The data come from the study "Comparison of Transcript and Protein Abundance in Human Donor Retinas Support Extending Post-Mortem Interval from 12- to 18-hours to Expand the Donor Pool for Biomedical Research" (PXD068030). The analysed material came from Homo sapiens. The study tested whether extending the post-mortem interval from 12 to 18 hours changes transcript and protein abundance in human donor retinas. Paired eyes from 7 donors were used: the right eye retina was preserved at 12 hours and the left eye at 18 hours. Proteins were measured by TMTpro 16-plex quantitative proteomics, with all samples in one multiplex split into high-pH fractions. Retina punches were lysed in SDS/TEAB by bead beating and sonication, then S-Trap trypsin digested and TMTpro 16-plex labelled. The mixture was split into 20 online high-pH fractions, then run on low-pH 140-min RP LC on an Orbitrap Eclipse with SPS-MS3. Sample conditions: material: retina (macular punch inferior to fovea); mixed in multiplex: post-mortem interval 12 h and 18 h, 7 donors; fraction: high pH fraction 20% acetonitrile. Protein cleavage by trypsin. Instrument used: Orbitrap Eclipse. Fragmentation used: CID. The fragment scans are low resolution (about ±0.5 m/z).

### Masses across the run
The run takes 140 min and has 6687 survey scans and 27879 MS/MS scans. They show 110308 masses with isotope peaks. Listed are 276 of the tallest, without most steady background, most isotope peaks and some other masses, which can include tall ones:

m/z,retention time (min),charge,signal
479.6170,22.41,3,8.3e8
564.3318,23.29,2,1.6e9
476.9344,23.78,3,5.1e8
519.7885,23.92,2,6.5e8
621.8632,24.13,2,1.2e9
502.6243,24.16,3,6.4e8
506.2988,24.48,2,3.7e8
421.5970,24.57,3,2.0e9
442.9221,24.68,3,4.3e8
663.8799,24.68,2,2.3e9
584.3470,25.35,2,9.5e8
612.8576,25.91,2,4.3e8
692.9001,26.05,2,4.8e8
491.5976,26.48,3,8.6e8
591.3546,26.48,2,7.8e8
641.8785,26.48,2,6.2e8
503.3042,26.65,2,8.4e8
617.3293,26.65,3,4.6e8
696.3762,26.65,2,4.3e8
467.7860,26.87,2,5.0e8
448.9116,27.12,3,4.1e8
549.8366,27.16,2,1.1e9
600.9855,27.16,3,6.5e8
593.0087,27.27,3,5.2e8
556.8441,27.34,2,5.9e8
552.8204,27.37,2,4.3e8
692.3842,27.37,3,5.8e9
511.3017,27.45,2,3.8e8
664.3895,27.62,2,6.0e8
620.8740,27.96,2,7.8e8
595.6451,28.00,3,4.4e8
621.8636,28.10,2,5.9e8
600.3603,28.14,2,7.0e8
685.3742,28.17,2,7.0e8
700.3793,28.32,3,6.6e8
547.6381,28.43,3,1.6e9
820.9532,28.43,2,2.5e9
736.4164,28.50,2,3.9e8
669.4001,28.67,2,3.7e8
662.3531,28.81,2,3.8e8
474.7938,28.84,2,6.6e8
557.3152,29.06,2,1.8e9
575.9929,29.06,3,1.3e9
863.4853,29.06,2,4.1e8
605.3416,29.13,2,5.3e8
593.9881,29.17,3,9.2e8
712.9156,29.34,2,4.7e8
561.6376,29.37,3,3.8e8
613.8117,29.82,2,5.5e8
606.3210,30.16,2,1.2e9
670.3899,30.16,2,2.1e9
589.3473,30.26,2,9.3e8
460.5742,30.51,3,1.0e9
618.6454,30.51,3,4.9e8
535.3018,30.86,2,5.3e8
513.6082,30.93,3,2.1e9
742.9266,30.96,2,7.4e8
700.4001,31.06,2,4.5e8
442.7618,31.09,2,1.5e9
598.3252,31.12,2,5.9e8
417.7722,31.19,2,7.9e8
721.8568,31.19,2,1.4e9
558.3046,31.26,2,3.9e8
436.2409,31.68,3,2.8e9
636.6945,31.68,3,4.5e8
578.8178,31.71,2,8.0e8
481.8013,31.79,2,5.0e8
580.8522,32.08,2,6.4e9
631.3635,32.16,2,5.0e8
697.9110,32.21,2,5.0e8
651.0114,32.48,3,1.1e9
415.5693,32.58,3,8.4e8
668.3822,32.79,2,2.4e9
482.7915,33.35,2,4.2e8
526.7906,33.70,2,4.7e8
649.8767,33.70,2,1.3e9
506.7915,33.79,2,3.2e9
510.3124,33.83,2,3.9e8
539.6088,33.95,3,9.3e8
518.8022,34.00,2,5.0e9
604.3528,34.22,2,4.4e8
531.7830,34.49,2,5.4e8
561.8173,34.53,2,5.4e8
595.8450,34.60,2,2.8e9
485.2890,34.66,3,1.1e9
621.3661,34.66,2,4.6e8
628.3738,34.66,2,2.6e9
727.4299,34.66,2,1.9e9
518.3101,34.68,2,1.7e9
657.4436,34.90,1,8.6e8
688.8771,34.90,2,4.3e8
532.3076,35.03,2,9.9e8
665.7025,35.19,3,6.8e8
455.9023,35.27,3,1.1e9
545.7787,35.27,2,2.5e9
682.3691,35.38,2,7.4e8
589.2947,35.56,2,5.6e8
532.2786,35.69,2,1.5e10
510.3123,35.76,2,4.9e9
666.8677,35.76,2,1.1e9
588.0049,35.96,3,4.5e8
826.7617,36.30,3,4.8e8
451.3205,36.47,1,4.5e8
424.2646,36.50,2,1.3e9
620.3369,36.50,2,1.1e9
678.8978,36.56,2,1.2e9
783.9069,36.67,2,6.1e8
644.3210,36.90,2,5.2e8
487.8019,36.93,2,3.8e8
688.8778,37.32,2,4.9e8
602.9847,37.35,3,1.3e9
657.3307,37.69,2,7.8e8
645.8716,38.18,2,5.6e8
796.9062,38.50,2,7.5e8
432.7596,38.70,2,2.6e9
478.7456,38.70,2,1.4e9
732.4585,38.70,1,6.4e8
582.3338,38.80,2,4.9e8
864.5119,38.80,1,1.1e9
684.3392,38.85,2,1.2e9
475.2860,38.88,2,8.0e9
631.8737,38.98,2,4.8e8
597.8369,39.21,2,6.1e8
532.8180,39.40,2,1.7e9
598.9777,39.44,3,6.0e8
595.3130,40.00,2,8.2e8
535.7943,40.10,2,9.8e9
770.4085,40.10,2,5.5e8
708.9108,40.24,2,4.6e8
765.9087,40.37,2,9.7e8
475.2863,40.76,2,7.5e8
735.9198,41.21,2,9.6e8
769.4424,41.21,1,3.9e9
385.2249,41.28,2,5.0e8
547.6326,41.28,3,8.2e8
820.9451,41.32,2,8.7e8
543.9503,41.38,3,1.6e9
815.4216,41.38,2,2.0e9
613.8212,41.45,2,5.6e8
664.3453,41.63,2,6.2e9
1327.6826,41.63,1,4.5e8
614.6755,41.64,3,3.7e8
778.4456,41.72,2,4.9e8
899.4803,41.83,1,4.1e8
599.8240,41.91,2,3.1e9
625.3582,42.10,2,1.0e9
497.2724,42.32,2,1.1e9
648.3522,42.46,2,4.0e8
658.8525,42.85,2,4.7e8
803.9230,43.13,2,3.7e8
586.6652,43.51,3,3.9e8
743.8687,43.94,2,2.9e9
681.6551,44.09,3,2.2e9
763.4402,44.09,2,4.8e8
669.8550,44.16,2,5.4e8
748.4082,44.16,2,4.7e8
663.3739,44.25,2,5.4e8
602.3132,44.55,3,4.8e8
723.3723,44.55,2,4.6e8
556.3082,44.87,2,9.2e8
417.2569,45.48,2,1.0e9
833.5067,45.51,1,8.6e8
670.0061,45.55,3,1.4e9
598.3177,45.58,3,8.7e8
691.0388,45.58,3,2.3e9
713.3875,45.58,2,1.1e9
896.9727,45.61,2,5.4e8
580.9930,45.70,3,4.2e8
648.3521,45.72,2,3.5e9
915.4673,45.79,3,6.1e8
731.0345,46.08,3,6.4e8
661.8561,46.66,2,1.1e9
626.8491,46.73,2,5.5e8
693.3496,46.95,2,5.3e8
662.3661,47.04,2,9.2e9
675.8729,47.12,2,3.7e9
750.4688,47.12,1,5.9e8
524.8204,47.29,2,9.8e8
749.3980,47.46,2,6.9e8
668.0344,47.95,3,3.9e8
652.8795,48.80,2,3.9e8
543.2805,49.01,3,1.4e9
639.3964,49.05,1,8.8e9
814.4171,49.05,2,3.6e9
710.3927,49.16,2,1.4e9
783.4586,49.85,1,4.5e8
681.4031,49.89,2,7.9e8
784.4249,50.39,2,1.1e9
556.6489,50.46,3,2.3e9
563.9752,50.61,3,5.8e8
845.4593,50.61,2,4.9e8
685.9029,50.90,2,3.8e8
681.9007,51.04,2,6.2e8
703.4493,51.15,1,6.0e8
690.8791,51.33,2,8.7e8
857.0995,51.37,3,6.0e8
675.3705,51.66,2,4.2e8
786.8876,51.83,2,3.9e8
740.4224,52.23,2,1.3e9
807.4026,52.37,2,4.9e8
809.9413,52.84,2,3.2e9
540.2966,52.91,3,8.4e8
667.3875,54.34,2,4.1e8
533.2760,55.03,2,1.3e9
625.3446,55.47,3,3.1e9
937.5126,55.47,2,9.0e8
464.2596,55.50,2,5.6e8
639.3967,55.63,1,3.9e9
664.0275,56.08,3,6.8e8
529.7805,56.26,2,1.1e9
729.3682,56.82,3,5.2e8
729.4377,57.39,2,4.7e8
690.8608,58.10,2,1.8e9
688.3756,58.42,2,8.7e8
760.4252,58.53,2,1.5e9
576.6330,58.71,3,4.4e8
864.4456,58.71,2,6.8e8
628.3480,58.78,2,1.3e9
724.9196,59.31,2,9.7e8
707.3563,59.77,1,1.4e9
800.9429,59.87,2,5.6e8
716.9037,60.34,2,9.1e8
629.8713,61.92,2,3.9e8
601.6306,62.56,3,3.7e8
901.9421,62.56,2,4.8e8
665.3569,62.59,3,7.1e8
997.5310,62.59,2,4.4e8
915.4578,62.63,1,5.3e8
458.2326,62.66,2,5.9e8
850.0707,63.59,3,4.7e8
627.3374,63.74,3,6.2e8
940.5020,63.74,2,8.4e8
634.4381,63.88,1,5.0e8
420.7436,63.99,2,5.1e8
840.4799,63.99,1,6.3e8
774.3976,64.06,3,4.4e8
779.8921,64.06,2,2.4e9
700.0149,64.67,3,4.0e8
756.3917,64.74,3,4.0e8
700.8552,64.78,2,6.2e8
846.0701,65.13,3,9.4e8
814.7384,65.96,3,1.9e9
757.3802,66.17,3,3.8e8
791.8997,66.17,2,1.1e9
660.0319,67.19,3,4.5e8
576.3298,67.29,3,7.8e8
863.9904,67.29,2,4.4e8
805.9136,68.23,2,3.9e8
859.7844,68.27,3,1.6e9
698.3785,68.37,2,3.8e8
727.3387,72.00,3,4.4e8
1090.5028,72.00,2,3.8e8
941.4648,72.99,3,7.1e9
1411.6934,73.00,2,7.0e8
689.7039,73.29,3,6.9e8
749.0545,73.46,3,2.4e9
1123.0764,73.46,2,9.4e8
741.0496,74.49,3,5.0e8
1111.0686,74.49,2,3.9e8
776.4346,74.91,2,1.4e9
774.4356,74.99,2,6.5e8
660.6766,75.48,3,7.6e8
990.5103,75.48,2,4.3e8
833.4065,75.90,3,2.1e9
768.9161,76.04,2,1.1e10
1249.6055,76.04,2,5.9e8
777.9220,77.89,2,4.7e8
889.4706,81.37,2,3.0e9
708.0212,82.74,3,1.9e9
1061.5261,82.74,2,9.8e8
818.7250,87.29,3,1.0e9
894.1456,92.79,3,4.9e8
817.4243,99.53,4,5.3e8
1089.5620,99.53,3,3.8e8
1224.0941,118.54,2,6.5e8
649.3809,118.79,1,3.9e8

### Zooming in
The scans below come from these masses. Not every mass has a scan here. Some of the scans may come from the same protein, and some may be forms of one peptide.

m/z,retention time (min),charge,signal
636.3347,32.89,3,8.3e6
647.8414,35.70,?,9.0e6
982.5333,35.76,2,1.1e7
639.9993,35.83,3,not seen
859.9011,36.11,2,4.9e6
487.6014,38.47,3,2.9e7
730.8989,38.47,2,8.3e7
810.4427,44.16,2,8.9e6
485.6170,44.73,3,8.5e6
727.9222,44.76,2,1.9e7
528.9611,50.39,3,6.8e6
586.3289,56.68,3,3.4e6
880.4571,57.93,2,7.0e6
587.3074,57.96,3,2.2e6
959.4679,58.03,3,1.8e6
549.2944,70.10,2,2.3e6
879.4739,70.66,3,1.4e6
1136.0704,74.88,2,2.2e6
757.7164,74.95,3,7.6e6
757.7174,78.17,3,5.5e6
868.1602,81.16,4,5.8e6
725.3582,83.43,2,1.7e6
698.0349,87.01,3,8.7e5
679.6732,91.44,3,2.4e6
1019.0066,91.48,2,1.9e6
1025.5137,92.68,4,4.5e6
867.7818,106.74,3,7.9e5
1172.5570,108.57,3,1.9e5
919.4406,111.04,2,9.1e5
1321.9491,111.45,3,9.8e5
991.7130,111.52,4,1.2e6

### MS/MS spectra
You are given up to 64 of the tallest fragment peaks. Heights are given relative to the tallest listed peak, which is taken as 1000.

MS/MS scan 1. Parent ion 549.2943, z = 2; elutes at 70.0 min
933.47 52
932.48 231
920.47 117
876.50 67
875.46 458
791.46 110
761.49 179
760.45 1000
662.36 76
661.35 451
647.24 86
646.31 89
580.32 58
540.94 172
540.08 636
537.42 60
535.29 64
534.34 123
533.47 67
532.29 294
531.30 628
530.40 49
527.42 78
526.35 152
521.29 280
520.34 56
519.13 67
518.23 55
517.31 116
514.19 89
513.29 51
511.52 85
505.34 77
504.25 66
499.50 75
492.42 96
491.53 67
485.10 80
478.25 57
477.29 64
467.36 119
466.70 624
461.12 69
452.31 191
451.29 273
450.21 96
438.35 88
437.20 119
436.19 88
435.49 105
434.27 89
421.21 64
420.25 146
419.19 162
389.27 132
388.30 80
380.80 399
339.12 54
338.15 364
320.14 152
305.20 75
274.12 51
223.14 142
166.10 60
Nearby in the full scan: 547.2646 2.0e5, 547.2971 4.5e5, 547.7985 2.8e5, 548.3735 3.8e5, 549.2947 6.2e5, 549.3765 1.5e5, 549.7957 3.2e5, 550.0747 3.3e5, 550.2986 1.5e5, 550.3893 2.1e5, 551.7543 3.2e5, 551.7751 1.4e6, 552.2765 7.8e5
Peak assignments: 760.45 b4 | 540.08 prec-H2O++ | 531.30 b2-NH3 | 875.46 b5 | 661.35 b3 | 338.15 y3 | 932.48 b6 | 761.49 b4 M+1 | 419.19 y4-H2O | 320.14 y3-H2O | 223.14 y2 | 437.20 y4 | 434.27 b1 | 646.31 y6-H2O | 662.36 b3 M+1 | 876.50 b5 M+1 | 166.10 y1 | 933.47 b6 M+1 | 530.40 b2-H2O
Peptide: [+304.2071]-ENLVDGF, strong, 95%
Source protein: Negative elongation factor E (NELFE, P18615)

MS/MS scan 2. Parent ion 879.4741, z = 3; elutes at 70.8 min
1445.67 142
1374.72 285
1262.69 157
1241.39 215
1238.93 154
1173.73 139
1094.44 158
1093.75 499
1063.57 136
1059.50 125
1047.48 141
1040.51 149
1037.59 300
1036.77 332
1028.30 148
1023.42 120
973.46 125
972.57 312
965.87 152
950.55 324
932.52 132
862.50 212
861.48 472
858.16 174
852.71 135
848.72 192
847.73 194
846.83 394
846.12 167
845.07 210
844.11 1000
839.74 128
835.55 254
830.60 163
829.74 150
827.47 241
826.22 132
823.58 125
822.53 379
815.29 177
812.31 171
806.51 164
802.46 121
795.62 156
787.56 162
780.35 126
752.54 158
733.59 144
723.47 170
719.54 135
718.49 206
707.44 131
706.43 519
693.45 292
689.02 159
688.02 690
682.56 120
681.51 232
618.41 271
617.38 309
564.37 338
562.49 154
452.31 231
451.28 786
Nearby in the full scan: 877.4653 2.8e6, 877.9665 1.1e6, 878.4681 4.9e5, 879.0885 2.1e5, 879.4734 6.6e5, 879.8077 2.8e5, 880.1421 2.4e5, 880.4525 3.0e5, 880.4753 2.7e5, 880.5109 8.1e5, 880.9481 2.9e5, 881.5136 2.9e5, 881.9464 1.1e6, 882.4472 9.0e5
Peak assignments: 844.11 b13++ | 451.28 y1 | 688.02 b10++ | 706.43 b4 | 1093.75 b17++ | 822.53 y4 | 564.37 y2 | 1036.77 b16++ | 950.55 y5 | 972.57 b15++ | 693.45 y3 | 1374.72 b10 | 681.51 y9++ | 452.31 y1 M+1 | 723.47 b11++ | 787.56 b12++ | 1262.69 y8 | 795.62 y11++ | 965.87 y14++ | 1445.67 b11 | 1047.48 b7 | 1173.73 y7-H2O | 1063.57 y6 | 932.52 y5-H2O | 707.44 b4 M+1 | 823.58 y4 M+1
Peptide: [+304.2071]-NSSLPDENNVAQLQEELK[+304.2071], very strong, 99%
Source protein: EVI5-like protein (EVI5L, Q96CN4)

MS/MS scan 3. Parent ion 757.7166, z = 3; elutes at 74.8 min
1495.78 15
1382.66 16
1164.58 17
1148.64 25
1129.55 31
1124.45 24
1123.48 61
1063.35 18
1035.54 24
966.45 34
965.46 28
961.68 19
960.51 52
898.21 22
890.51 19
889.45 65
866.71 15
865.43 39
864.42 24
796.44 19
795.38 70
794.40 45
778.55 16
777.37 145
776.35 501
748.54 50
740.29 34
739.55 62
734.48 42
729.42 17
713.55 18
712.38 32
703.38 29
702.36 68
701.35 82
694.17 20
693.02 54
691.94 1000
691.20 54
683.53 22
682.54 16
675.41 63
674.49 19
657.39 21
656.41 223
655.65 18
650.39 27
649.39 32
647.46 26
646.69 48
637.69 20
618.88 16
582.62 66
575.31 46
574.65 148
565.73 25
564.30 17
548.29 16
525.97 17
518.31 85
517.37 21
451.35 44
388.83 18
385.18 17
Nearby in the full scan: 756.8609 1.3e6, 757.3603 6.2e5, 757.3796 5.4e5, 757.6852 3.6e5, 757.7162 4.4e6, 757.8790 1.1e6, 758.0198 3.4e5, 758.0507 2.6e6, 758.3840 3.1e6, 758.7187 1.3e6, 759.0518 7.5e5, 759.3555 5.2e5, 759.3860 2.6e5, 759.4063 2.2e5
Peak assignments: 691.94 b9++ | 776.35 y6 | 656.41 b8++ | 777.37 y6 M+1 | 518.31 b6++ | 1123.48 y9 | 960.51 y8 | 748.54 b10++ | 966.45 b14-H2O++ | 1148.64 b7 | 1035.54 b6 | 1124.45 y9 M+1 | 961.68 y8 M+1 | 1382.66 b9 | 1495.78 b10
Peptide: [+304.2071]-VEMENQIYAIPEDIM[+15.9949]R, strong, 90%
Source protein: Hexokinase-2 (HK2, P52789)

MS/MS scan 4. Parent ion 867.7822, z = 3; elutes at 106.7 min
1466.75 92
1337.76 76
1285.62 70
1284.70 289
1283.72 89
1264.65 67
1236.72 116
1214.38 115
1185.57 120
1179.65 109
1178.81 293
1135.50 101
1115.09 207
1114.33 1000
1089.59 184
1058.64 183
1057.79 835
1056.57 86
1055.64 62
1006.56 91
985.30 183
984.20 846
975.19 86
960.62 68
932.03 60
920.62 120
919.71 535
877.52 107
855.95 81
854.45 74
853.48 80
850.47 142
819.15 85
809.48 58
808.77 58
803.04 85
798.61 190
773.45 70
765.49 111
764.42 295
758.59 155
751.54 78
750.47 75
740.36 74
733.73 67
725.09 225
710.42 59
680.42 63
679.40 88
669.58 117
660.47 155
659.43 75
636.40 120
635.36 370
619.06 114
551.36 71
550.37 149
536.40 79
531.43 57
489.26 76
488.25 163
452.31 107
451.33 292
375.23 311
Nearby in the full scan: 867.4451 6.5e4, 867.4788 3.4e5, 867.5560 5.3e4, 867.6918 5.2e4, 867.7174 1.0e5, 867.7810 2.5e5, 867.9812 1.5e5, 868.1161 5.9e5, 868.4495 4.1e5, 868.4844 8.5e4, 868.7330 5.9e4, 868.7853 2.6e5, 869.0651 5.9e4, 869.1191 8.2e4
Peak assignments: 1114.33 b16++ | 984.20 b14++ | 1057.79 b15++ | 919.71 b13++ | 635.36 y5 | 375.23 y3 | 764.42 y6 | 1178.81 b17++ | 725.09 b10-H2O++ | 798.61 b11++ | 1089.59 b7 | 488.25 y4 | 758.59 b4 | 660.47 b9-H2O++ | 636.40 y5 M+1 | 669.58 b9++ | 1236.72 b8 | 1214.38 b18++ | 619.06 b8++ | 765.49 y6 M+1 | 877.52 y7 | 1135.50 y9 | 1466.75 b10 | 1006.56 y8 | 975.19 b14-H2O++ | 855.95 y14-H2O++ | 1337.76 b9 | 659.43 b3 | 960.62 b6 | 1264.65 y10 | 531.43 b2
Peptide: [+304.2071]-LLQVDSEFTEEEIEFLEAR, very strong, 99%
Source protein: Glutathione hydrolase 7 (GGT7, Q9UJ14)

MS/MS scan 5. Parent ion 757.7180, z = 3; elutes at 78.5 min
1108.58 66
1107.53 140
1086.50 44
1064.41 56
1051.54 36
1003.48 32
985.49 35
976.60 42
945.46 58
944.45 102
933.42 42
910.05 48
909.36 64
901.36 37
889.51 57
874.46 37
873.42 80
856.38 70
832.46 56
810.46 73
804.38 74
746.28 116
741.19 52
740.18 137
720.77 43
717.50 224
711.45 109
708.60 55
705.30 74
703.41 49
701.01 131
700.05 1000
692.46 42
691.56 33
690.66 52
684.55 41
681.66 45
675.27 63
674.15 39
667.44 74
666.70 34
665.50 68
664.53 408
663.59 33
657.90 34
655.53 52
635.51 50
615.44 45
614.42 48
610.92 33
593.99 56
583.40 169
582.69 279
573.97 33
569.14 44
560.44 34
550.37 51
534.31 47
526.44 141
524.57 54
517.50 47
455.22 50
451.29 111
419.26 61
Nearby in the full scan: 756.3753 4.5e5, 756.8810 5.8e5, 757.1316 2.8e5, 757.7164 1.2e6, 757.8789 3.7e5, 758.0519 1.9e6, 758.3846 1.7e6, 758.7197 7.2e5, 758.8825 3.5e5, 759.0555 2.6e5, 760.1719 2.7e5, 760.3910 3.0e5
Peak assignments: 700.05 b9++ | 664.53 b8++ | 582.69 b7++ | 526.44 b6++ | 1107.53 y9 | 944.45 y8 | 873.42 y7 | 1108.58 y9 M+1 | 419.26 y3 | 945.46 y8 M+1 | 534.31 y4 | 874.46 y7 M+1 | 1051.54 b6
Peptide: [+304.2071]-VEM[+15.9949]ENQIYAIPEDIMR, strong, 90%
Source protein: Hexokinase-2 (HK2, P52789)

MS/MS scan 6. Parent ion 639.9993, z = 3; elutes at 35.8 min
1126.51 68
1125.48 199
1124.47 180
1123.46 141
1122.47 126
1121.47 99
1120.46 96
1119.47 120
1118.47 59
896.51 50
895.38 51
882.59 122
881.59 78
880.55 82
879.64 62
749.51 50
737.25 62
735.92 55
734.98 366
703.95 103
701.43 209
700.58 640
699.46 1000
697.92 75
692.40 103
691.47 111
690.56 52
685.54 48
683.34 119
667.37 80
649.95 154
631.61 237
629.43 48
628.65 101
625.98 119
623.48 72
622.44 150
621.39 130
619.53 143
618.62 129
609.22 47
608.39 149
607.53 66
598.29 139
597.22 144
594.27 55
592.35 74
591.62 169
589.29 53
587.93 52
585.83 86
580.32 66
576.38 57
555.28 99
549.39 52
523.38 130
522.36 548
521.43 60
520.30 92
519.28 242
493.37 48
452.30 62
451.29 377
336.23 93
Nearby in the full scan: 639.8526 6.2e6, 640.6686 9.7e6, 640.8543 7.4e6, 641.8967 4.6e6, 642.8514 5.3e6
Peak assignments: none made
Peptide: not identified

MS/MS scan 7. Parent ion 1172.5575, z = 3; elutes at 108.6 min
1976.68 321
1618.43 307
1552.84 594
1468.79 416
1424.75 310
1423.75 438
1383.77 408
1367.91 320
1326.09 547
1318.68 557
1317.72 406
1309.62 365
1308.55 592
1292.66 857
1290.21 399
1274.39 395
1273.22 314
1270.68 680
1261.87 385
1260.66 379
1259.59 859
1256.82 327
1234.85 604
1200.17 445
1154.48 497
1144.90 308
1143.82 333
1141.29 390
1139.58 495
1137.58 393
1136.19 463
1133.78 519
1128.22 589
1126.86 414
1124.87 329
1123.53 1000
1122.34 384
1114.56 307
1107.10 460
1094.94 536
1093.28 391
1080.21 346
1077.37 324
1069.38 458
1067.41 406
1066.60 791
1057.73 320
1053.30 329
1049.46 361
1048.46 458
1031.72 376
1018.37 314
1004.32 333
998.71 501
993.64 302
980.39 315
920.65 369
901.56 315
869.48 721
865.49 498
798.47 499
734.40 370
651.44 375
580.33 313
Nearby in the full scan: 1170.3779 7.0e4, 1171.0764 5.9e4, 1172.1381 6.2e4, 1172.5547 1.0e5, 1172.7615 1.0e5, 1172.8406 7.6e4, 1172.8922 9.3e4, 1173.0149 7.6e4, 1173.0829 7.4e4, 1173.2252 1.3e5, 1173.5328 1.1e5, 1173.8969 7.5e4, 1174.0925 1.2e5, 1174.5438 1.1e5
Peak assignments: 1123.53 b16++ | 1259.59 b19++ | 1292.66 b8 | 869.48 y5 | 1270.68 y9 | 1234.85 y19++ | 1552.84 b10 | 998.71 y6 | 798.47 y4 | 1048.46 b6 | 1069.38 y7 | 1423.75 b9 | 1468.79 b23++ | 1383.77 y10 | 1031.72 b14++ | 651.44 y3 | 1049.46 b6 M+1 | 580.33 y2 | 1424.75 b9 M+1
Peptide: [+304.2071]-EEQDIEIMMEGC[+57.0215]EYAISNAEAFAEK[+304.2071], very strong, 99%
Source protein: Exocyst complex component 1 (EXOC1, Q9NV70)

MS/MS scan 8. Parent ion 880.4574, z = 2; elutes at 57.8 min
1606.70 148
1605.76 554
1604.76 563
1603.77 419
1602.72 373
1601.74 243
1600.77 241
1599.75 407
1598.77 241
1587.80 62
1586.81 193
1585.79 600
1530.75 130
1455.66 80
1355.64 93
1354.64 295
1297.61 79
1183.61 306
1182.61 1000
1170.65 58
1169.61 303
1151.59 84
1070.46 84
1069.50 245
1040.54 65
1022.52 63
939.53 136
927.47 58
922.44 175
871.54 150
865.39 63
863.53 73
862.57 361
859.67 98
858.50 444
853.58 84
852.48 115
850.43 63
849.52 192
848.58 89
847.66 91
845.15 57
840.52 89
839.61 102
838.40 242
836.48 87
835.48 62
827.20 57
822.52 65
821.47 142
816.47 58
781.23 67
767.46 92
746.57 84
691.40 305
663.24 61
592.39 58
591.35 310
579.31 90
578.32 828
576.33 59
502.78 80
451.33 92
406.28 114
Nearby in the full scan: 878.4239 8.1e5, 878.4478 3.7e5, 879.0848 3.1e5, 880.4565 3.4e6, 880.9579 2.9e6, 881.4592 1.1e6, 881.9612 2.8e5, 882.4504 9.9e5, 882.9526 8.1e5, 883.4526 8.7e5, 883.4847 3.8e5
Peak assignments: 1182.61 y10 | 578.32 b3 | 1585.79 b12 | 591.35 y5 | 1183.61 y10 M+1 | 691.40 b4 | 1169.61 b8 | 1354.64 y12 | 1069.50 y9 | 838.40 b5 | 1586.81 b12 M+1 | 922.44 y8 | 871.54 prec-H2O++ | 821.47 y7 | 939.53 b6 | 406.28 b1 | 1355.64 y12 M+1 | 579.31 b3 M+1 | 1151.59 b8-H2O | 1070.46 y9 M+1 | 1297.61 y11 | 822.52 y7 M+1 | 1040.54 b7 | 1022.52 b7-H2O | 1170.65 b8 M+1 | 592.39 y5 M+1
Peptide: [+304.2071]-TGDIFTTETSIDR, very strong, 99%
Source protein: Protocadherin-1 (PCDH1, Q08174)

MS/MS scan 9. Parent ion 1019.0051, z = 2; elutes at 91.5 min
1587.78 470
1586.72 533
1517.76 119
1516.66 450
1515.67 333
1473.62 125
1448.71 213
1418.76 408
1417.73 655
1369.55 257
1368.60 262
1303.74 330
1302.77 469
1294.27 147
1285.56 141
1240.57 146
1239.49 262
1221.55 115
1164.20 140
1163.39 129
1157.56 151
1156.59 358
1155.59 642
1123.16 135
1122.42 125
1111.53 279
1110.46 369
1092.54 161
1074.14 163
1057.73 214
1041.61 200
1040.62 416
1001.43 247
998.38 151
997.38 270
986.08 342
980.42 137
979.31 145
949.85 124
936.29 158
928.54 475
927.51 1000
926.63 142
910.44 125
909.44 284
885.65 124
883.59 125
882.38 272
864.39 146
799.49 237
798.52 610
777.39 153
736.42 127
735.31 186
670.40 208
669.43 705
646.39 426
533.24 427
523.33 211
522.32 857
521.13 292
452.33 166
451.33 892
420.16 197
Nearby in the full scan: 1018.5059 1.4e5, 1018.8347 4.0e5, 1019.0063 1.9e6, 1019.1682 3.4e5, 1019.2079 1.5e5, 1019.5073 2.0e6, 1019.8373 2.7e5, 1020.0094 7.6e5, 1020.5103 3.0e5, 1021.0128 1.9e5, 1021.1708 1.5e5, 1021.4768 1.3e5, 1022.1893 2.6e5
Peak assignments: 927.51 y5 | 451.33 y1 | 522.32 y2 | 669.43 y3 | 1417.73 y9 | 1155.59 y7 | 798.52 y4 | 1586.72 b13 | 928.54 y5 M+1 | 1587.78 b13 M+1 | 1302.77 y8 | 1040.62 y6 | 1418.76 y9 M+1 | 1110.46 b9 | 1156.59 y7 M+1 | 1515.67 b12 | 1303.74 y8 M+1 | 909.44 y5-H2O | 1111.53 b9 M+1 | 882.38 b7 | 997.38 b8 | 1368.60 b11 | 1239.49 b10 | 1369.55 b11 M+1 | 799.49 y4 M+1 | 523.33 y2 M+1 | 670.40 y3 M+1 | 1041.61 y6 M+1 | 735.31 b6 | 452.33 y1 M+1 | 1092.54 b9-H2O | 998.38 b8 M+1 | 864.39 b7-H2O | 1240.57 b10 M+1 | 979.31 b8-H2O | 1221.55 b10-H2O
Peptide: LYDDIDFDIEEFAK[+304.2071], very strong, 99%
Source protein: Cytosolic non-specific dipeptidase (CNDP2, Q96KP4)

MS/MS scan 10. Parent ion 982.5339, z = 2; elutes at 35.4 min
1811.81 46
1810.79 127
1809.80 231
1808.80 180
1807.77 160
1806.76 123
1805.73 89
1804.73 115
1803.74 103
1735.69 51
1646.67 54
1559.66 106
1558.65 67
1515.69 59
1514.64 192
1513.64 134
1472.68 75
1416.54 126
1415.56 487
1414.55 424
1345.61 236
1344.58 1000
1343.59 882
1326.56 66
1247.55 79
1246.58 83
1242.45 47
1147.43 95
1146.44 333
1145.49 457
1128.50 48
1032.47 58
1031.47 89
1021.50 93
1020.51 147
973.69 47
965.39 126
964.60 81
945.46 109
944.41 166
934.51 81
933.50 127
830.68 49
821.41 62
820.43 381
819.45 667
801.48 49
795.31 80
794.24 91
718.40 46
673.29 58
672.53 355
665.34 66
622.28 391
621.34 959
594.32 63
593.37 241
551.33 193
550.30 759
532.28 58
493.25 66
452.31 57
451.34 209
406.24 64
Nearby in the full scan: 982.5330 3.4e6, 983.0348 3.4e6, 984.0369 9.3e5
Peak assignments: 621.34 b4 | 1343.59 y10 | 550.30 y2 | 819.45 y5 | 1145.49 b9 | 1414.55 b12 or y11 | 622.28 b4 M+1 | 820.43 y5 M+1 | 672.53 y10++ | 1146.44 b9 M+1 | 593.37 a4 | 451.34 y1 | 551.33 y2 M+1 | 944.41 b7 | 1020.51 y7 | 1513.64 b13 | 933.50 y6 | 945.46 b7 M+1 | 1021.50 y7 M+1 | 1031.47 b8 | 1246.58 y9 | 934.51 y6 M+1 | 1247.55 y9 M+1 | 1558.65 y13 | 493.25 b2 | 1326.56 y10-NH3 | 665.34 y3 | 406.24 b1 | 1032.47 b8 M+1 | 452.31 y1 M+1 | 801.48 y5-H2O | 1128.50 b9-NH3 | 1242.45 b10 | 973.69 prec-H2O++ | 718.40 b5
Peptide: [+304.2071]-TSGAPPESNPGDVK[+304.2071], very strong, 99%
Source protein: Neurofascin (NFASC, O94856)

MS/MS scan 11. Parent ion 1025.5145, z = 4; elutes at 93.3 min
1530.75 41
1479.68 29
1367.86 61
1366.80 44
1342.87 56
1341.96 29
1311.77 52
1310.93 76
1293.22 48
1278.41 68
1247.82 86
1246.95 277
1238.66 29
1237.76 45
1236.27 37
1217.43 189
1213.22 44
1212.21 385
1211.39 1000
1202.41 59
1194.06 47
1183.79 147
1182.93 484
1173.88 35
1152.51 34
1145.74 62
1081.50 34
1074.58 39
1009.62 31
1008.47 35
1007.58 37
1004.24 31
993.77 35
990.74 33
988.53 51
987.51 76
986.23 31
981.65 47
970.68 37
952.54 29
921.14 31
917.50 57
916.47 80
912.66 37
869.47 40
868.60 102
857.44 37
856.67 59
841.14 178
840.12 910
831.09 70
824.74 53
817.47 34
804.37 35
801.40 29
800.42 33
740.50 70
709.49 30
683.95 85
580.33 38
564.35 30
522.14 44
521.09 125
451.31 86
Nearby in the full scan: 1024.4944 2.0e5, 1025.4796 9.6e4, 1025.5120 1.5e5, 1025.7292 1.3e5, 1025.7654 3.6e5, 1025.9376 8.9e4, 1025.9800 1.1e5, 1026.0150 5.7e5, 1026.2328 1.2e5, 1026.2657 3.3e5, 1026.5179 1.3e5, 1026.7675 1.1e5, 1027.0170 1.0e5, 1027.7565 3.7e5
Peak assignments: 1211.39 y19++ | 840.12 b14++ | 1182.93 y18++ | 1246.95 y20++ | 868.60 b15++ | 451.31 y1 | 683.95 b11++ | 916.47 b7 | 987.51 b8 | 1310.93 y21++ | 1145.74 b20++ | 917.50 b7 M+1 | 988.53 b8 M+1 | 981.65 b17++ | 1366.80 b11 | 1074.58 b9 | 580.33 y2 | 1081.50 y6 | 817.47 b6 | 1152.51 y7 | 800.42 b6-NH3 | 709.49 y3 | 1479.68 b12 | 952.54 y5
Peptide: [+304.2071]-DAGPN[+0.9840]GVASYELQAGPEAQELFGLQVAEDQEEK[+304.2071], strong, 85%; something else, very weak, 15%
Source protein: Protocadherin-1 (PCDH1, Q08174)

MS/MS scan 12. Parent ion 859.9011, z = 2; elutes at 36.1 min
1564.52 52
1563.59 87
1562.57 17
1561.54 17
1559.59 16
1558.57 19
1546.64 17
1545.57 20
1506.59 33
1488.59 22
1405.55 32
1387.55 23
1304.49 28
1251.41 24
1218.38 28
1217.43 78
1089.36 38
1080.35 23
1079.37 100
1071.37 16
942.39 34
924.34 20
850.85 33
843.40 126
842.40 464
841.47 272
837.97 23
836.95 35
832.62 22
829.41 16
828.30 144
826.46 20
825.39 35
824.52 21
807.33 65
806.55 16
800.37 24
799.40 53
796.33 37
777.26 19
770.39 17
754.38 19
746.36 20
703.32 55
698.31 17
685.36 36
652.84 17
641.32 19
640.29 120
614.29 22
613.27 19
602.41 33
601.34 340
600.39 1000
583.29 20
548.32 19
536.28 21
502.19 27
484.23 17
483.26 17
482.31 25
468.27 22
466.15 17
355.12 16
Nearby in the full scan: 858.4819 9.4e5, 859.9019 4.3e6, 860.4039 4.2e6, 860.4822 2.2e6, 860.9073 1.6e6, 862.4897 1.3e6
Peak assignments: 841.47 b6 | 640.29 b3 | 1079.37 y11 | 1563.59 b13 | 1217.43 b9 | 1564.52 b13 M+1 | 1089.36 b8 | 942.39 b7 | 850.85 prec-H2O++ | 1506.59 b12 | 1405.55 b11 | 1218.38 b9 M+1 | 1304.49 b10 | 502.19 y5 | 1251.41 y13 | 1387.55 b11-H2O | 1080.35 y11 M+1 | 1488.59 b12-H2O | 468.27 b1 | 924.34 b7-H2O | 1545.57 b13-H2O | 641.32 b3 M+1 | 1071.37 b8-H2O
Peptide: [+304.2071]-YGDGGSTFQSTTGH, very strong, 99%
Source protein: Heterogeneous nuclear ribonucleoprotein H (HNRNPH1, P31943)

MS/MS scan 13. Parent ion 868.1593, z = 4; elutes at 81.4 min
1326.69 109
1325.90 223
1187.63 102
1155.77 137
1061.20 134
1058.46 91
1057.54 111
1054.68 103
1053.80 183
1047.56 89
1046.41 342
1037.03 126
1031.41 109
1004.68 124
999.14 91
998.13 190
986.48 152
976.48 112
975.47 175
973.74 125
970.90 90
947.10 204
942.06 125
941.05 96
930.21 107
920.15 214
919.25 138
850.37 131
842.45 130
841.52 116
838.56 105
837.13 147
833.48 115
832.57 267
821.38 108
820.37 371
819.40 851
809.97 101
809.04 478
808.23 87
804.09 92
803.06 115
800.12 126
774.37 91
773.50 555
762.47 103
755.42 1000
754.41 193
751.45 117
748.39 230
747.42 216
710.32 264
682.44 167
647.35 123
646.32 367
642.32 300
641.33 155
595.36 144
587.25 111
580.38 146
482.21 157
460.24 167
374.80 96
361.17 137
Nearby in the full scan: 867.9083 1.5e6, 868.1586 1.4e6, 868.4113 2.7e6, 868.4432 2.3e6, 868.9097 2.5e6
Peak assignments: 819.40 b5 | 820.37 b5 M+1 | 646.32 y5 | 1046.41 y9 | 748.39 b4 | 1325.90 y25++ | 747.42 y6 | 1053.80 y20++ | 975.47 y8 | 460.24 y4 | 361.17 y3 | 1155.77 y22++ | 842.45 y7-H2O | 973.74 y19++ | 647.35 y5 M+1 | 976.48 y8 M+1 | 930.21 y18++ | 1047.56 y9 M+1
Peptide: [+304.2071]-DPC[+57.0215]AAPNEGFC[+57.0215]SAGVQTEAGVADLTWVGER via the M+1 peak, very weak, 35%; something else, moderate, 65%
Source protein: Methylosome protein WDR77 (WDR77, Q9BQA1), if the peptide is right

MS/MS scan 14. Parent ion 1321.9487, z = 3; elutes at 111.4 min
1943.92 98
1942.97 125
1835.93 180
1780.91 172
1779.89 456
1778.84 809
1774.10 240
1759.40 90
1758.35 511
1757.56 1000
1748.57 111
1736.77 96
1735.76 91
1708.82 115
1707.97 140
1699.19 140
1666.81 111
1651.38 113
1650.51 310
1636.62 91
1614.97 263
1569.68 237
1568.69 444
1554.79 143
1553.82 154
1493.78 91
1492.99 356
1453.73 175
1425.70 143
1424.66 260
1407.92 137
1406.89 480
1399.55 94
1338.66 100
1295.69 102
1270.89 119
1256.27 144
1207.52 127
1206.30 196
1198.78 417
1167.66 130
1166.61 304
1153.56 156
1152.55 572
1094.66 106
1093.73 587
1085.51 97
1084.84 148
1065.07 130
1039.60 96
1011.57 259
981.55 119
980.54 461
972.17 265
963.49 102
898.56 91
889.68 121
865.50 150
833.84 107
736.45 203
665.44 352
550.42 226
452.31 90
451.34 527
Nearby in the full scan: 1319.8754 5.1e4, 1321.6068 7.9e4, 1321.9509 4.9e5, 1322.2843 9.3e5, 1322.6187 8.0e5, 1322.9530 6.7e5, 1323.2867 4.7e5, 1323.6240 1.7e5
Peak assignments: 1757.56 b28++ | 1778.84 b14 | 1093.73 y15++ | 1152.55 b8 | 451.34 y1 | 1406.89 y21++ | 980.54 y6 | 1779.89 b14 M+1 | 1568.69 b12 | 1198.78 y17++ | 1492.99 b23++ | 665.44 y3 | 1650.51 b26++ | 1166.61 y7 | 972.17 y13++ | 1614.97 b25++ | 1424.66 y9 | 1011.57 b16++ | 1774.10 y28++ | 1569.68 b12 M+1 | 550.42 y2 | 736.45 y4 | 1206.30 b19++ | 1835.93 b15 | 1453.73 b11 | 1153.56 b8 M+1 | 1553.82 y10 | 865.50 y5 | 1256.27 y18++ | 1554.79 y10 M+1 | 1707.97 b27++ | 1065.07 y14++ | 1167.66 y7 M+1 | 1942.97 y13 | 1270.89 b20++ | 981.55 y6 M+1 | 1666.81 y11 | 833.84 y11++ or b13++ | 1295.69 y8 | 963.49 y6-NH3 | 1338.66 b10 | 1943.92 y13 M+1 | 1039.60 b7 | 1399.55 b22++ | 898.56 y12++ | 452.31 y1 M+1
Peptide: [+304.2071]-IGC[+57.0215]SSDDLGEDDPIGWFELEEEWDEADVK[+304.2071], very strong, 99%
Source protein: Zinc finger ZZ-type and EF-hand domain-containing protein 1 (ZZEF1, O43149)

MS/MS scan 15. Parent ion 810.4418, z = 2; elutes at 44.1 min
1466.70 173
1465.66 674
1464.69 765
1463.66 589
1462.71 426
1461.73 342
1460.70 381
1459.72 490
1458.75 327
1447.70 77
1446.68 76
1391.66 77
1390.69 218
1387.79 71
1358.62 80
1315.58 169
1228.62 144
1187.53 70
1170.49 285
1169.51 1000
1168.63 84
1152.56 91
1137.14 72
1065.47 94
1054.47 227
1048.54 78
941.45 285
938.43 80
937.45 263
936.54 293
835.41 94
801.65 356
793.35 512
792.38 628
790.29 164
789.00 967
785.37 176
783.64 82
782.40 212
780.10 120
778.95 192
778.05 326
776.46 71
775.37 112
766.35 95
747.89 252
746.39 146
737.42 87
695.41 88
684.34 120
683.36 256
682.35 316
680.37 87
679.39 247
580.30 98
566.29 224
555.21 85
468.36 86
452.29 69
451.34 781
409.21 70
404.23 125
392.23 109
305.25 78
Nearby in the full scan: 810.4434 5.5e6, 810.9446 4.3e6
Peak assignments: 1169.51 b7 | 451.34 y1 | 801.65 prec-H2O++ | 1170.49 b7 M+1 | 941.45 b5 | 937.45 y5 | 683.36 b3 | 679.39 y3 | 1054.47 b6 | 566.29 y2 | 1228.62 y7 | 684.34 b3 M+1 | 392.23 b1 | 1065.47 y6 | 1152.56 b7-NH3 | 680.37 y3 M+1 | 555.21 b2 | 938.43 y5 M+1 | 1048.54 y6-NH3 | 452.29 y1 M+1
Peptide: [+304.2071]-SYQEELDK[+304.2071], very strong, 98%
Source protein: FK506-binding protein 15 (FKBP15, Q5T1M5)

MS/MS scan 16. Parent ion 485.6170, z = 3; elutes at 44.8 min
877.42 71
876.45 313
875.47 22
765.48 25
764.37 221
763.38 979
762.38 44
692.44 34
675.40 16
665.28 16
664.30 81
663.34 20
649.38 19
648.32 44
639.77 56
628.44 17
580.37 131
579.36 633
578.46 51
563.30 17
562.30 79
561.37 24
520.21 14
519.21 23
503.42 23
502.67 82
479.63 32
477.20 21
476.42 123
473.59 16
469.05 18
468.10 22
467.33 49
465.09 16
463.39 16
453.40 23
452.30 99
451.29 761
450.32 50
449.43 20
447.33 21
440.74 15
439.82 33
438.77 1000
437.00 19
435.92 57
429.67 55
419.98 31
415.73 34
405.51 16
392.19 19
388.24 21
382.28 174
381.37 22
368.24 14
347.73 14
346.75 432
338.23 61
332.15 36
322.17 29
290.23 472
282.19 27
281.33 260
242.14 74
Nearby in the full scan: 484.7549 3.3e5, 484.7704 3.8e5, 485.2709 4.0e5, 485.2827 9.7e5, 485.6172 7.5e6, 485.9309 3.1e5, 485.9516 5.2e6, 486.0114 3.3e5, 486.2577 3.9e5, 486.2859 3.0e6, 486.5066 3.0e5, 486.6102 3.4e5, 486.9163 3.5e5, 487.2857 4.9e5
Peak assignments: 438.77 b5++ | 763.38 b4 | 451.29 y1 | 579.36 y2 | 290.23 y2++ | 346.75 y3++ | 876.45 b5 | 764.37 b4 M+1 | 382.28 b4++ | 580.37 y2 M+1 | 452.30 y1 M+1 | 502.67 b6++ | 664.30 b3 | 562.30 y2-NH3 | 877.42 b5 M+1 | 692.44 y3 | 561.37 y2-H2O | 563.30 y2-NH3 M+1 | 665.28 b3 M+1
Peptide: [+304.2071]-DEDVLQK[+304.2071], strong, 85%; something else, very weak, 15%

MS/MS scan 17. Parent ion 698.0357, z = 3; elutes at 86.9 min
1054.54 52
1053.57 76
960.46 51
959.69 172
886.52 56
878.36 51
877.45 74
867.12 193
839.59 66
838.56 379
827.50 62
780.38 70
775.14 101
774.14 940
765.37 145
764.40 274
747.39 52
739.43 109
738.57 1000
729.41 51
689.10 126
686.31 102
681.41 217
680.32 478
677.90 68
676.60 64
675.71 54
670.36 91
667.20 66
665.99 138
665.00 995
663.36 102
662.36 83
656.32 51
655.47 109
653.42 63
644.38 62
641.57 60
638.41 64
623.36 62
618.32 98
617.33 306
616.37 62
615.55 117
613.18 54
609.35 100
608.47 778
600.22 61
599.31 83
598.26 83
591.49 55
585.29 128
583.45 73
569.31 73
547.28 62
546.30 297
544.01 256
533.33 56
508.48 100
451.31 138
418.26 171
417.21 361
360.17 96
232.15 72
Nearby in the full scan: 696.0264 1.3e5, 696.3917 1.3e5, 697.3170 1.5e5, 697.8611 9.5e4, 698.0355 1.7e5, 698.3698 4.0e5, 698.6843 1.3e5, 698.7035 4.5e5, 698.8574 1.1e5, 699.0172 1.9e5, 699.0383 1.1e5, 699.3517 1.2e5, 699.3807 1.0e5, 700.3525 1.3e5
Peak assignments: 738.57 b10++ | 665.00 b9++ | 774.14 b11++ | 608.47 b8++ | 838.56 b12++ | 417.21 y4 | 617.33 y6 | 546.30 y5 | 764.40 y7 | 544.01 b7++ | 867.12 b13++ | 959.69 b15++ | 765.37 y7 M+1 | 508.48 b6++ | 618.32 y6 M+1 | 360.17 y3 | 599.31 y6-H2O or b8-H2O++ | 877.45 y8 | 232.15 y2 | 780.38 y14-H2O++ | 644.38 b3 | 547.28 y5 M+1 | 886.52 b5 | 747.39 y7-NH3 | 878.36 y8 M+1
Peptide: [+304.2071]-IPELEEAELFAEGQGR, very strong, 99%
Source protein: Piezo-type mechanosensitive ion channel component 1 (PIEZO1, Q92508)

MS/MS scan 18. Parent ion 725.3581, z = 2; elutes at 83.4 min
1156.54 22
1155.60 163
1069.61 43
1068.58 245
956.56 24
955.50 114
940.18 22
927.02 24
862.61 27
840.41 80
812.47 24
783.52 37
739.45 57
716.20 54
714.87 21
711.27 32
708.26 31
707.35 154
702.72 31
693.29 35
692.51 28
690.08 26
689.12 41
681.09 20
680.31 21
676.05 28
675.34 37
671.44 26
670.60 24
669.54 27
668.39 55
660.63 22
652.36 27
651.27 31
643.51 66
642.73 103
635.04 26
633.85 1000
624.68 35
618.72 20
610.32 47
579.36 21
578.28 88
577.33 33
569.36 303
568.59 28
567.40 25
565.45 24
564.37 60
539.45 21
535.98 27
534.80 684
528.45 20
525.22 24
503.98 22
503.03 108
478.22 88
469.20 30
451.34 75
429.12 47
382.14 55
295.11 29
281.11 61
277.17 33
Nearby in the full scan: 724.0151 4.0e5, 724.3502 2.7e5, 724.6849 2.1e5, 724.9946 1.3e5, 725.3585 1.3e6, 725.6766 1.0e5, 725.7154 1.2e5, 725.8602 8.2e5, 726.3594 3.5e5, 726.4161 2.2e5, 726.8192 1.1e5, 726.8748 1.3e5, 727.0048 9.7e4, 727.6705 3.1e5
Peak assignments: 1068.58 b7 | 1155.60 b8 | 955.50 b6 | 478.22 y4-NH3 | 840.41 b5 | 739.45 b4 | 668.39 b3 | 382.14 y3 | 610.32 y5 | 1069.61 b7 M+1 | 693.29 y6-H2O | 277.17 y2-H2O | 295.11 y2 | 669.54 b3 M+1 | 567.40 b2 | 812.47 a5 | 956.56 b6 M+1 | 1156.54 b8 M+1
Peptide: [+304.2071]-DFTATDLSEF, very strong, 99%
Source protein: 3-ketoacyl-CoA thiolase, mitochondrial (ACAA2, P42765)

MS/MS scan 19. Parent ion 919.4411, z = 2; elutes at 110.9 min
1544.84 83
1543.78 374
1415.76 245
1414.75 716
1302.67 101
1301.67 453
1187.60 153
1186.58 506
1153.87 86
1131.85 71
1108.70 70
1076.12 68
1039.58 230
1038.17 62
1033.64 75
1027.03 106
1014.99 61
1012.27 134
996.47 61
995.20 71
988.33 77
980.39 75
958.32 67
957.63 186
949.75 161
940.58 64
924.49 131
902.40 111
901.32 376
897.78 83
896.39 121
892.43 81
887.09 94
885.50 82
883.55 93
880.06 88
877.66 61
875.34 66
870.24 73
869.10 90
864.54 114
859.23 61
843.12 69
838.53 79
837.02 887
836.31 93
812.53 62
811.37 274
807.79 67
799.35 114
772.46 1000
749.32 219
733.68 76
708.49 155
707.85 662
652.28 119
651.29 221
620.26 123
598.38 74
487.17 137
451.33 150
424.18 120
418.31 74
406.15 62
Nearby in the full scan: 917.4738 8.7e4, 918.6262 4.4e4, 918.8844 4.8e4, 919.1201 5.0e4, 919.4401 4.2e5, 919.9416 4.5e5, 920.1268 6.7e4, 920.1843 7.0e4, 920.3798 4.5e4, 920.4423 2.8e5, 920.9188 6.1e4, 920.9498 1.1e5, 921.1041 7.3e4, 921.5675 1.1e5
Peak assignments: 1414.75 b9 | 1186.58 b7 | 1301.67 b8 | 1543.78 b10 | 811.37 b4 | 1415.76 b9 M+1 | 1039.58 b6 | 1187.60 b7 M+1 | 924.49 b5 | 896.39 y7-H2O | 424.18 y3 | 652.28 y5 | 799.35 y6 | 1302.67 b8 M+1 | 1544.84 b10 M+1 | 418.31 b1 | 406.15 y3-H2O | 812.53 b4 M+1
Peptide: [+304.2071]-LYDDIDFDIEEF, very strong, 99%
Source protein: Cytosolic non-specific dipeptidase (CNDP2, Q96KP4)

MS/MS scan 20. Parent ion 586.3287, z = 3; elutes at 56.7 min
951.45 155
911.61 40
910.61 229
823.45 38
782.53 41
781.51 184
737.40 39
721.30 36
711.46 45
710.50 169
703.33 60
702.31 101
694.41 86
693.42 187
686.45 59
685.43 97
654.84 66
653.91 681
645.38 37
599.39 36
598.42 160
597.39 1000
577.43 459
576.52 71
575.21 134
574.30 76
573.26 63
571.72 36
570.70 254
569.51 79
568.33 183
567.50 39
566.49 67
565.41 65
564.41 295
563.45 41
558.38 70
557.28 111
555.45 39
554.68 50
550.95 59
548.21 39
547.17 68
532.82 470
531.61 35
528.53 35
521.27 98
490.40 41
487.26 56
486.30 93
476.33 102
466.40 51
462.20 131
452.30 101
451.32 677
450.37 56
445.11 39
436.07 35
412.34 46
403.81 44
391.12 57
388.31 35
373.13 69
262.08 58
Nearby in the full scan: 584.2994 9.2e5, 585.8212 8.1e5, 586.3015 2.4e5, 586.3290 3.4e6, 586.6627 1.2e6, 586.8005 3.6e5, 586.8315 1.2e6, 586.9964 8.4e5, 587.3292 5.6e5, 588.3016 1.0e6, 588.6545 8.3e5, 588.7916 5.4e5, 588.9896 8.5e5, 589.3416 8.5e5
Peak assignments: 653.91 b8++ | 451.32 y1 | 532.82 b6++ or y6++ | 564.41 y2 | 693.42 y3 | 951.45 b5 | 476.33 b5++ | 452.30 y1 M+1 | 823.45 b4
Peptide: [+304.2071]-EMEEQIEIK[+304.2071], very strong, 99%
Source protein: EVI5-like protein (EVI5L, Q96CN4)

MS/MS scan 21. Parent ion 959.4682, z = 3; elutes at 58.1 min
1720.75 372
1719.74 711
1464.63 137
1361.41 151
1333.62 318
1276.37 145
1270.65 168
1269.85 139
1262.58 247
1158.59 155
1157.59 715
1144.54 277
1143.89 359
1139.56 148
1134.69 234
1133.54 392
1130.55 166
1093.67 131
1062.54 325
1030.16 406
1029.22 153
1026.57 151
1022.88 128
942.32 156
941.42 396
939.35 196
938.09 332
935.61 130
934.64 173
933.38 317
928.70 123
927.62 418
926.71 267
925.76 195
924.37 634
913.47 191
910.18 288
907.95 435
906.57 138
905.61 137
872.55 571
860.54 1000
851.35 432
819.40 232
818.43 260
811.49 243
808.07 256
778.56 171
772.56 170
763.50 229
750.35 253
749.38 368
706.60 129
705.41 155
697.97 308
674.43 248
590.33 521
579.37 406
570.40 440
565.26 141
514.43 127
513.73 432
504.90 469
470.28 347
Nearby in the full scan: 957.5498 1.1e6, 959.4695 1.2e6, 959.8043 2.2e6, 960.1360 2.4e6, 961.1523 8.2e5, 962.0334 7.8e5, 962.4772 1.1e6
Peak assignments: 860.54 y17++ | 1157.59 b7 | 1719.74 y17 | 872.55 b13++ | 590.33 y6 | 907.95 b14++ | 513.73 b6++ | 1030.16 b16++ | 579.37 b7++ | 1133.54 y11 | 1720.75 y17 M+1 | 1143.89 b18++ | 470.28 b5++ | 1062.54 y10 | 1333.62 y13 | 933.38 y9 | 818.43 y8 | 808.07 b12++ | 674.43 b3 | 1262.58 y12 | 811.49 b4 | 1134.69 y11 M+1 | 925.76 y18++ | 772.56 b11++ | 1158.59 b7 M+1 | 705.41 y7 | 1026.57 b6 | 1139.56 b7-H2O | 1464.63 y14
Peptide: [+304.2071]-LQQHQSMPGTMAEAEDLDGGTLSR, very strong, 99%
Source protein: Exocyst complex component 1 (EXOC1, Q9NV70)

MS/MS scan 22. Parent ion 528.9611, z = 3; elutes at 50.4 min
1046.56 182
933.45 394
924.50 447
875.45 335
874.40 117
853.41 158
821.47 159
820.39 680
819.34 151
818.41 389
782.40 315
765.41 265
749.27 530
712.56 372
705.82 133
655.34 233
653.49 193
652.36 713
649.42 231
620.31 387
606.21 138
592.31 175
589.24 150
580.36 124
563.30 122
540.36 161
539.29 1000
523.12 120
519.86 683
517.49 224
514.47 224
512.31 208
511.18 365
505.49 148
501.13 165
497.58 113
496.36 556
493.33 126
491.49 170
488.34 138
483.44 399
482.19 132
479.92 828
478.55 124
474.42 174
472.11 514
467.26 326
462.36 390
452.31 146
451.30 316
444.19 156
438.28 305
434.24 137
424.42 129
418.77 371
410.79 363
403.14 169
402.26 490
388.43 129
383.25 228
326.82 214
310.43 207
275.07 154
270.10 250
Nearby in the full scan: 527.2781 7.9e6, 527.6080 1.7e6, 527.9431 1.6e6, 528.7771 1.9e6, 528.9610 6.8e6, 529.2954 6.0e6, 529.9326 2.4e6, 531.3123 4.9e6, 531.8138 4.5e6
Peak assignments: 539.29 y4 | 652.36 y5 | 820.39 b5 | 749.27 b4 | 402.26 y3 | 483.44 y8++ | 933.45 b6 | 620.31 b3 | 418.77 y7++ | 410.79 b5++ | 467.26 b6++ | 765.41 y6 | 270.10 y4++ or y2-H2O | 649.42 b9++ | 383.25 y6++ | 326.82 y5++ | 653.49 y5 M+1 | 1046.56 b7 | 592.31 a3 or b8++ | 474.42 y8-H2O++ | 403.14 y3 M+1 | 540.36 y4 M+1 | 821.47 b5 M+1 | 434.24 b1 | 705.82 b10++ | 523.12 prec-H2O+++
Peptide: [+304.2071]-EADEALLHNLR, very strong, 99%
Source protein: Filensin (BFSP1, Q12934)

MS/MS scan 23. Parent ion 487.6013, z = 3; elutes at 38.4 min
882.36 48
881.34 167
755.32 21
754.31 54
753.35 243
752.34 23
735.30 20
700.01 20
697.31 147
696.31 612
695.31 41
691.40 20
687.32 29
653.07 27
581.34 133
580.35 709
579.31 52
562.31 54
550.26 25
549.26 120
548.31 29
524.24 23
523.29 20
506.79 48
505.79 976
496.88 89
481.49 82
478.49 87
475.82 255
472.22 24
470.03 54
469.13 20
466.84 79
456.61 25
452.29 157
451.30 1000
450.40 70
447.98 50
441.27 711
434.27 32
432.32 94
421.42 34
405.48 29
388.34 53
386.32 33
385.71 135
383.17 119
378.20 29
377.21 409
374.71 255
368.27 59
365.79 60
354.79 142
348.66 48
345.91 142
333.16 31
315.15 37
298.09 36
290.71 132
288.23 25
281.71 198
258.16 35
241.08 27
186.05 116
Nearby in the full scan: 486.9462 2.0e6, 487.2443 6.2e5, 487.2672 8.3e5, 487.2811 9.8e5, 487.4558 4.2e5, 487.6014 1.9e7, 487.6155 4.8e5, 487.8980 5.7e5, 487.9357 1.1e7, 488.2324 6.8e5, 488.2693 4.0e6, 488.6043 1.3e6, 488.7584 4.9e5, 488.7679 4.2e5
Peak assignments: 451.30 y1 | 441.27 y5++ or b5++ | 580.35 y2 or b2 | 374.71 b4-H2O++ or y4-H2O++ | 881.34 y5 or b5 | 290.71 y2++ or b2++ | 432.32 b5-H2O++ or y5-H2O++ | 496.88 b6-H2O++ or y6-NH3++ | 434.27 y1-NH3
Peptide: [+304.2071]-FQDADEK[+304.2071], strong, 90%; [+304.2071]-EDFGQEK[+304.2071], very weak, 5%
Source protein: Endothelin-converting enzyme 1 (ECE1, P42892)

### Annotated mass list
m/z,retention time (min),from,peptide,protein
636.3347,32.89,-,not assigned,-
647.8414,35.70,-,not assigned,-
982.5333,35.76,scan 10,[+304.2071]-TSGAPPESNPGDVK[+304.2071],NFASC
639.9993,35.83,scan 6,not assigned,-
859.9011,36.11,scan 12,[+304.2071]-YGDGGSTFQSTTGH,HNRNPH1
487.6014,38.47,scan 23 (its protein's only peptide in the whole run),[+304.2071]-FQDADEK[+304.2071],ECE1 (rests on one peptide)
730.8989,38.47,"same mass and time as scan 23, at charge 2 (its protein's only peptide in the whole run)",[+304.2071]-FQDADEK[+304.2071],ECE1 (rests on one peptide)
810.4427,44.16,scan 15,[+304.2071]-SYQEELDK[+304.2071],FKBP15
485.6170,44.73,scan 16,[+304.2071]-DEDVLQK[+304.2071],-
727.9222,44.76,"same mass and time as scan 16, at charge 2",[+304.2071]-DEDVLQK[+304.2071],-
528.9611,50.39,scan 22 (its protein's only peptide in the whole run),[+304.2071]-EADEALLHNLR,BFSP1 (rests on one peptide)
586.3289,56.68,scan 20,[+304.2071]-EMEEQIEIK[+304.2071],EVI5L
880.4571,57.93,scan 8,[+304.2071]-TGDIFTTETSIDR,PCDH1
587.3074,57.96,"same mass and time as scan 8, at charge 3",[+304.2071]-TGDIFTTETSIDR,PCDH1
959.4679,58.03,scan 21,[+304.2071]-LQQHQSMPGTMAEAEDLDGGTLSR,EXOC1
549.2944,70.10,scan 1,[+304.2071]-ENLVDGF,NELFE
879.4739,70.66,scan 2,[+304.2071]-NSSLPDENNVAQLQEELK[+304.2071],EVI5L
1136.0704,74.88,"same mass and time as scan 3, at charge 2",[+304.2071]-VEMENQIYAIPEDIM[+15.9949]R,HK2
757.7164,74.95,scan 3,[+304.2071]-VEMENQIYAIPEDIM[+15.9949]R,HK2
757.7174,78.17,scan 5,[+304.2071]-VEM[+15.9949]ENQIYAIPEDIMR,HK2
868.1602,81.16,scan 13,[+304.2071]-DPC[+57.0215]AAPNEGFC[+57.0215]SAGVQTEAGVADLTWVGER via the M+1 peak (only a guess),"WDR77, if the peptide is right"
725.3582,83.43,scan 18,[+304.2071]-DFTATDLSEF,ACAA2
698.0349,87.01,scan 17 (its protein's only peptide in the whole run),[+304.2071]-IPELEEAELFAEGQGR,PIEZO1 (rests on one peptide)
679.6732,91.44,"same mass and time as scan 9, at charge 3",LYDDIDFDIEEFAK[+304.2071],CNDP2
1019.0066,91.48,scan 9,LYDDIDFDIEEFAK[+304.2071],CNDP2
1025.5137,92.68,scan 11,[+304.2071]-DAGPN[+0.9840]GVASYELQAGPEAQELFGLQVAEDQEEK[+304.2071],PCDH1
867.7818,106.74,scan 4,[+304.2071]-LLQVDSEFTEEEIEFLEAR,GGT7
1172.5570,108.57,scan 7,[+304.2071]-EEQDIEIMMEGC[+57.0215]EYAISNAEAFAEK[+304.2071],EXOC1
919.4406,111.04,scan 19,[+304.2071]-LYDDIDFDIEEF,CNDP2
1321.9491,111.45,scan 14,[+304.2071]-IGC[+57.0215]SSDDLGEDDPIGWFELEEEWDEADVK[+304.2071],ZZEF1
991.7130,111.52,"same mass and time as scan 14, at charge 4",[+304.2071]-IGC[+57.0215]SSDDLGEDDPIGWFELEEEWDEADVK[+304.2071],ZZEF1

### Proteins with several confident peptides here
- Scans 2 and 20: 2 peptides of EVI5-like protein (EVI5L, Q96CN4). These scans cover residues 374-382 and 492-509 of its 794 residues.
- Scans 7 and 21: 2 peptides of Exocyst complex component 1 (EXOC1, Q9NV70). These scans cover residues 167-191 and 539-562 of its 894 residues.
- Scans 8 and 11: 2 peptides of Protocadherin-1 (PCDH1, Q08174). These scans cover residues 105-117 and 196-228 of its 1060 residues.
- Scans 9 and 19: 2 peptides of Cytosolic non-specific dipeptidase (CNDP2, Q96KP4). These scans cover residues 276-289 of its 475 residues.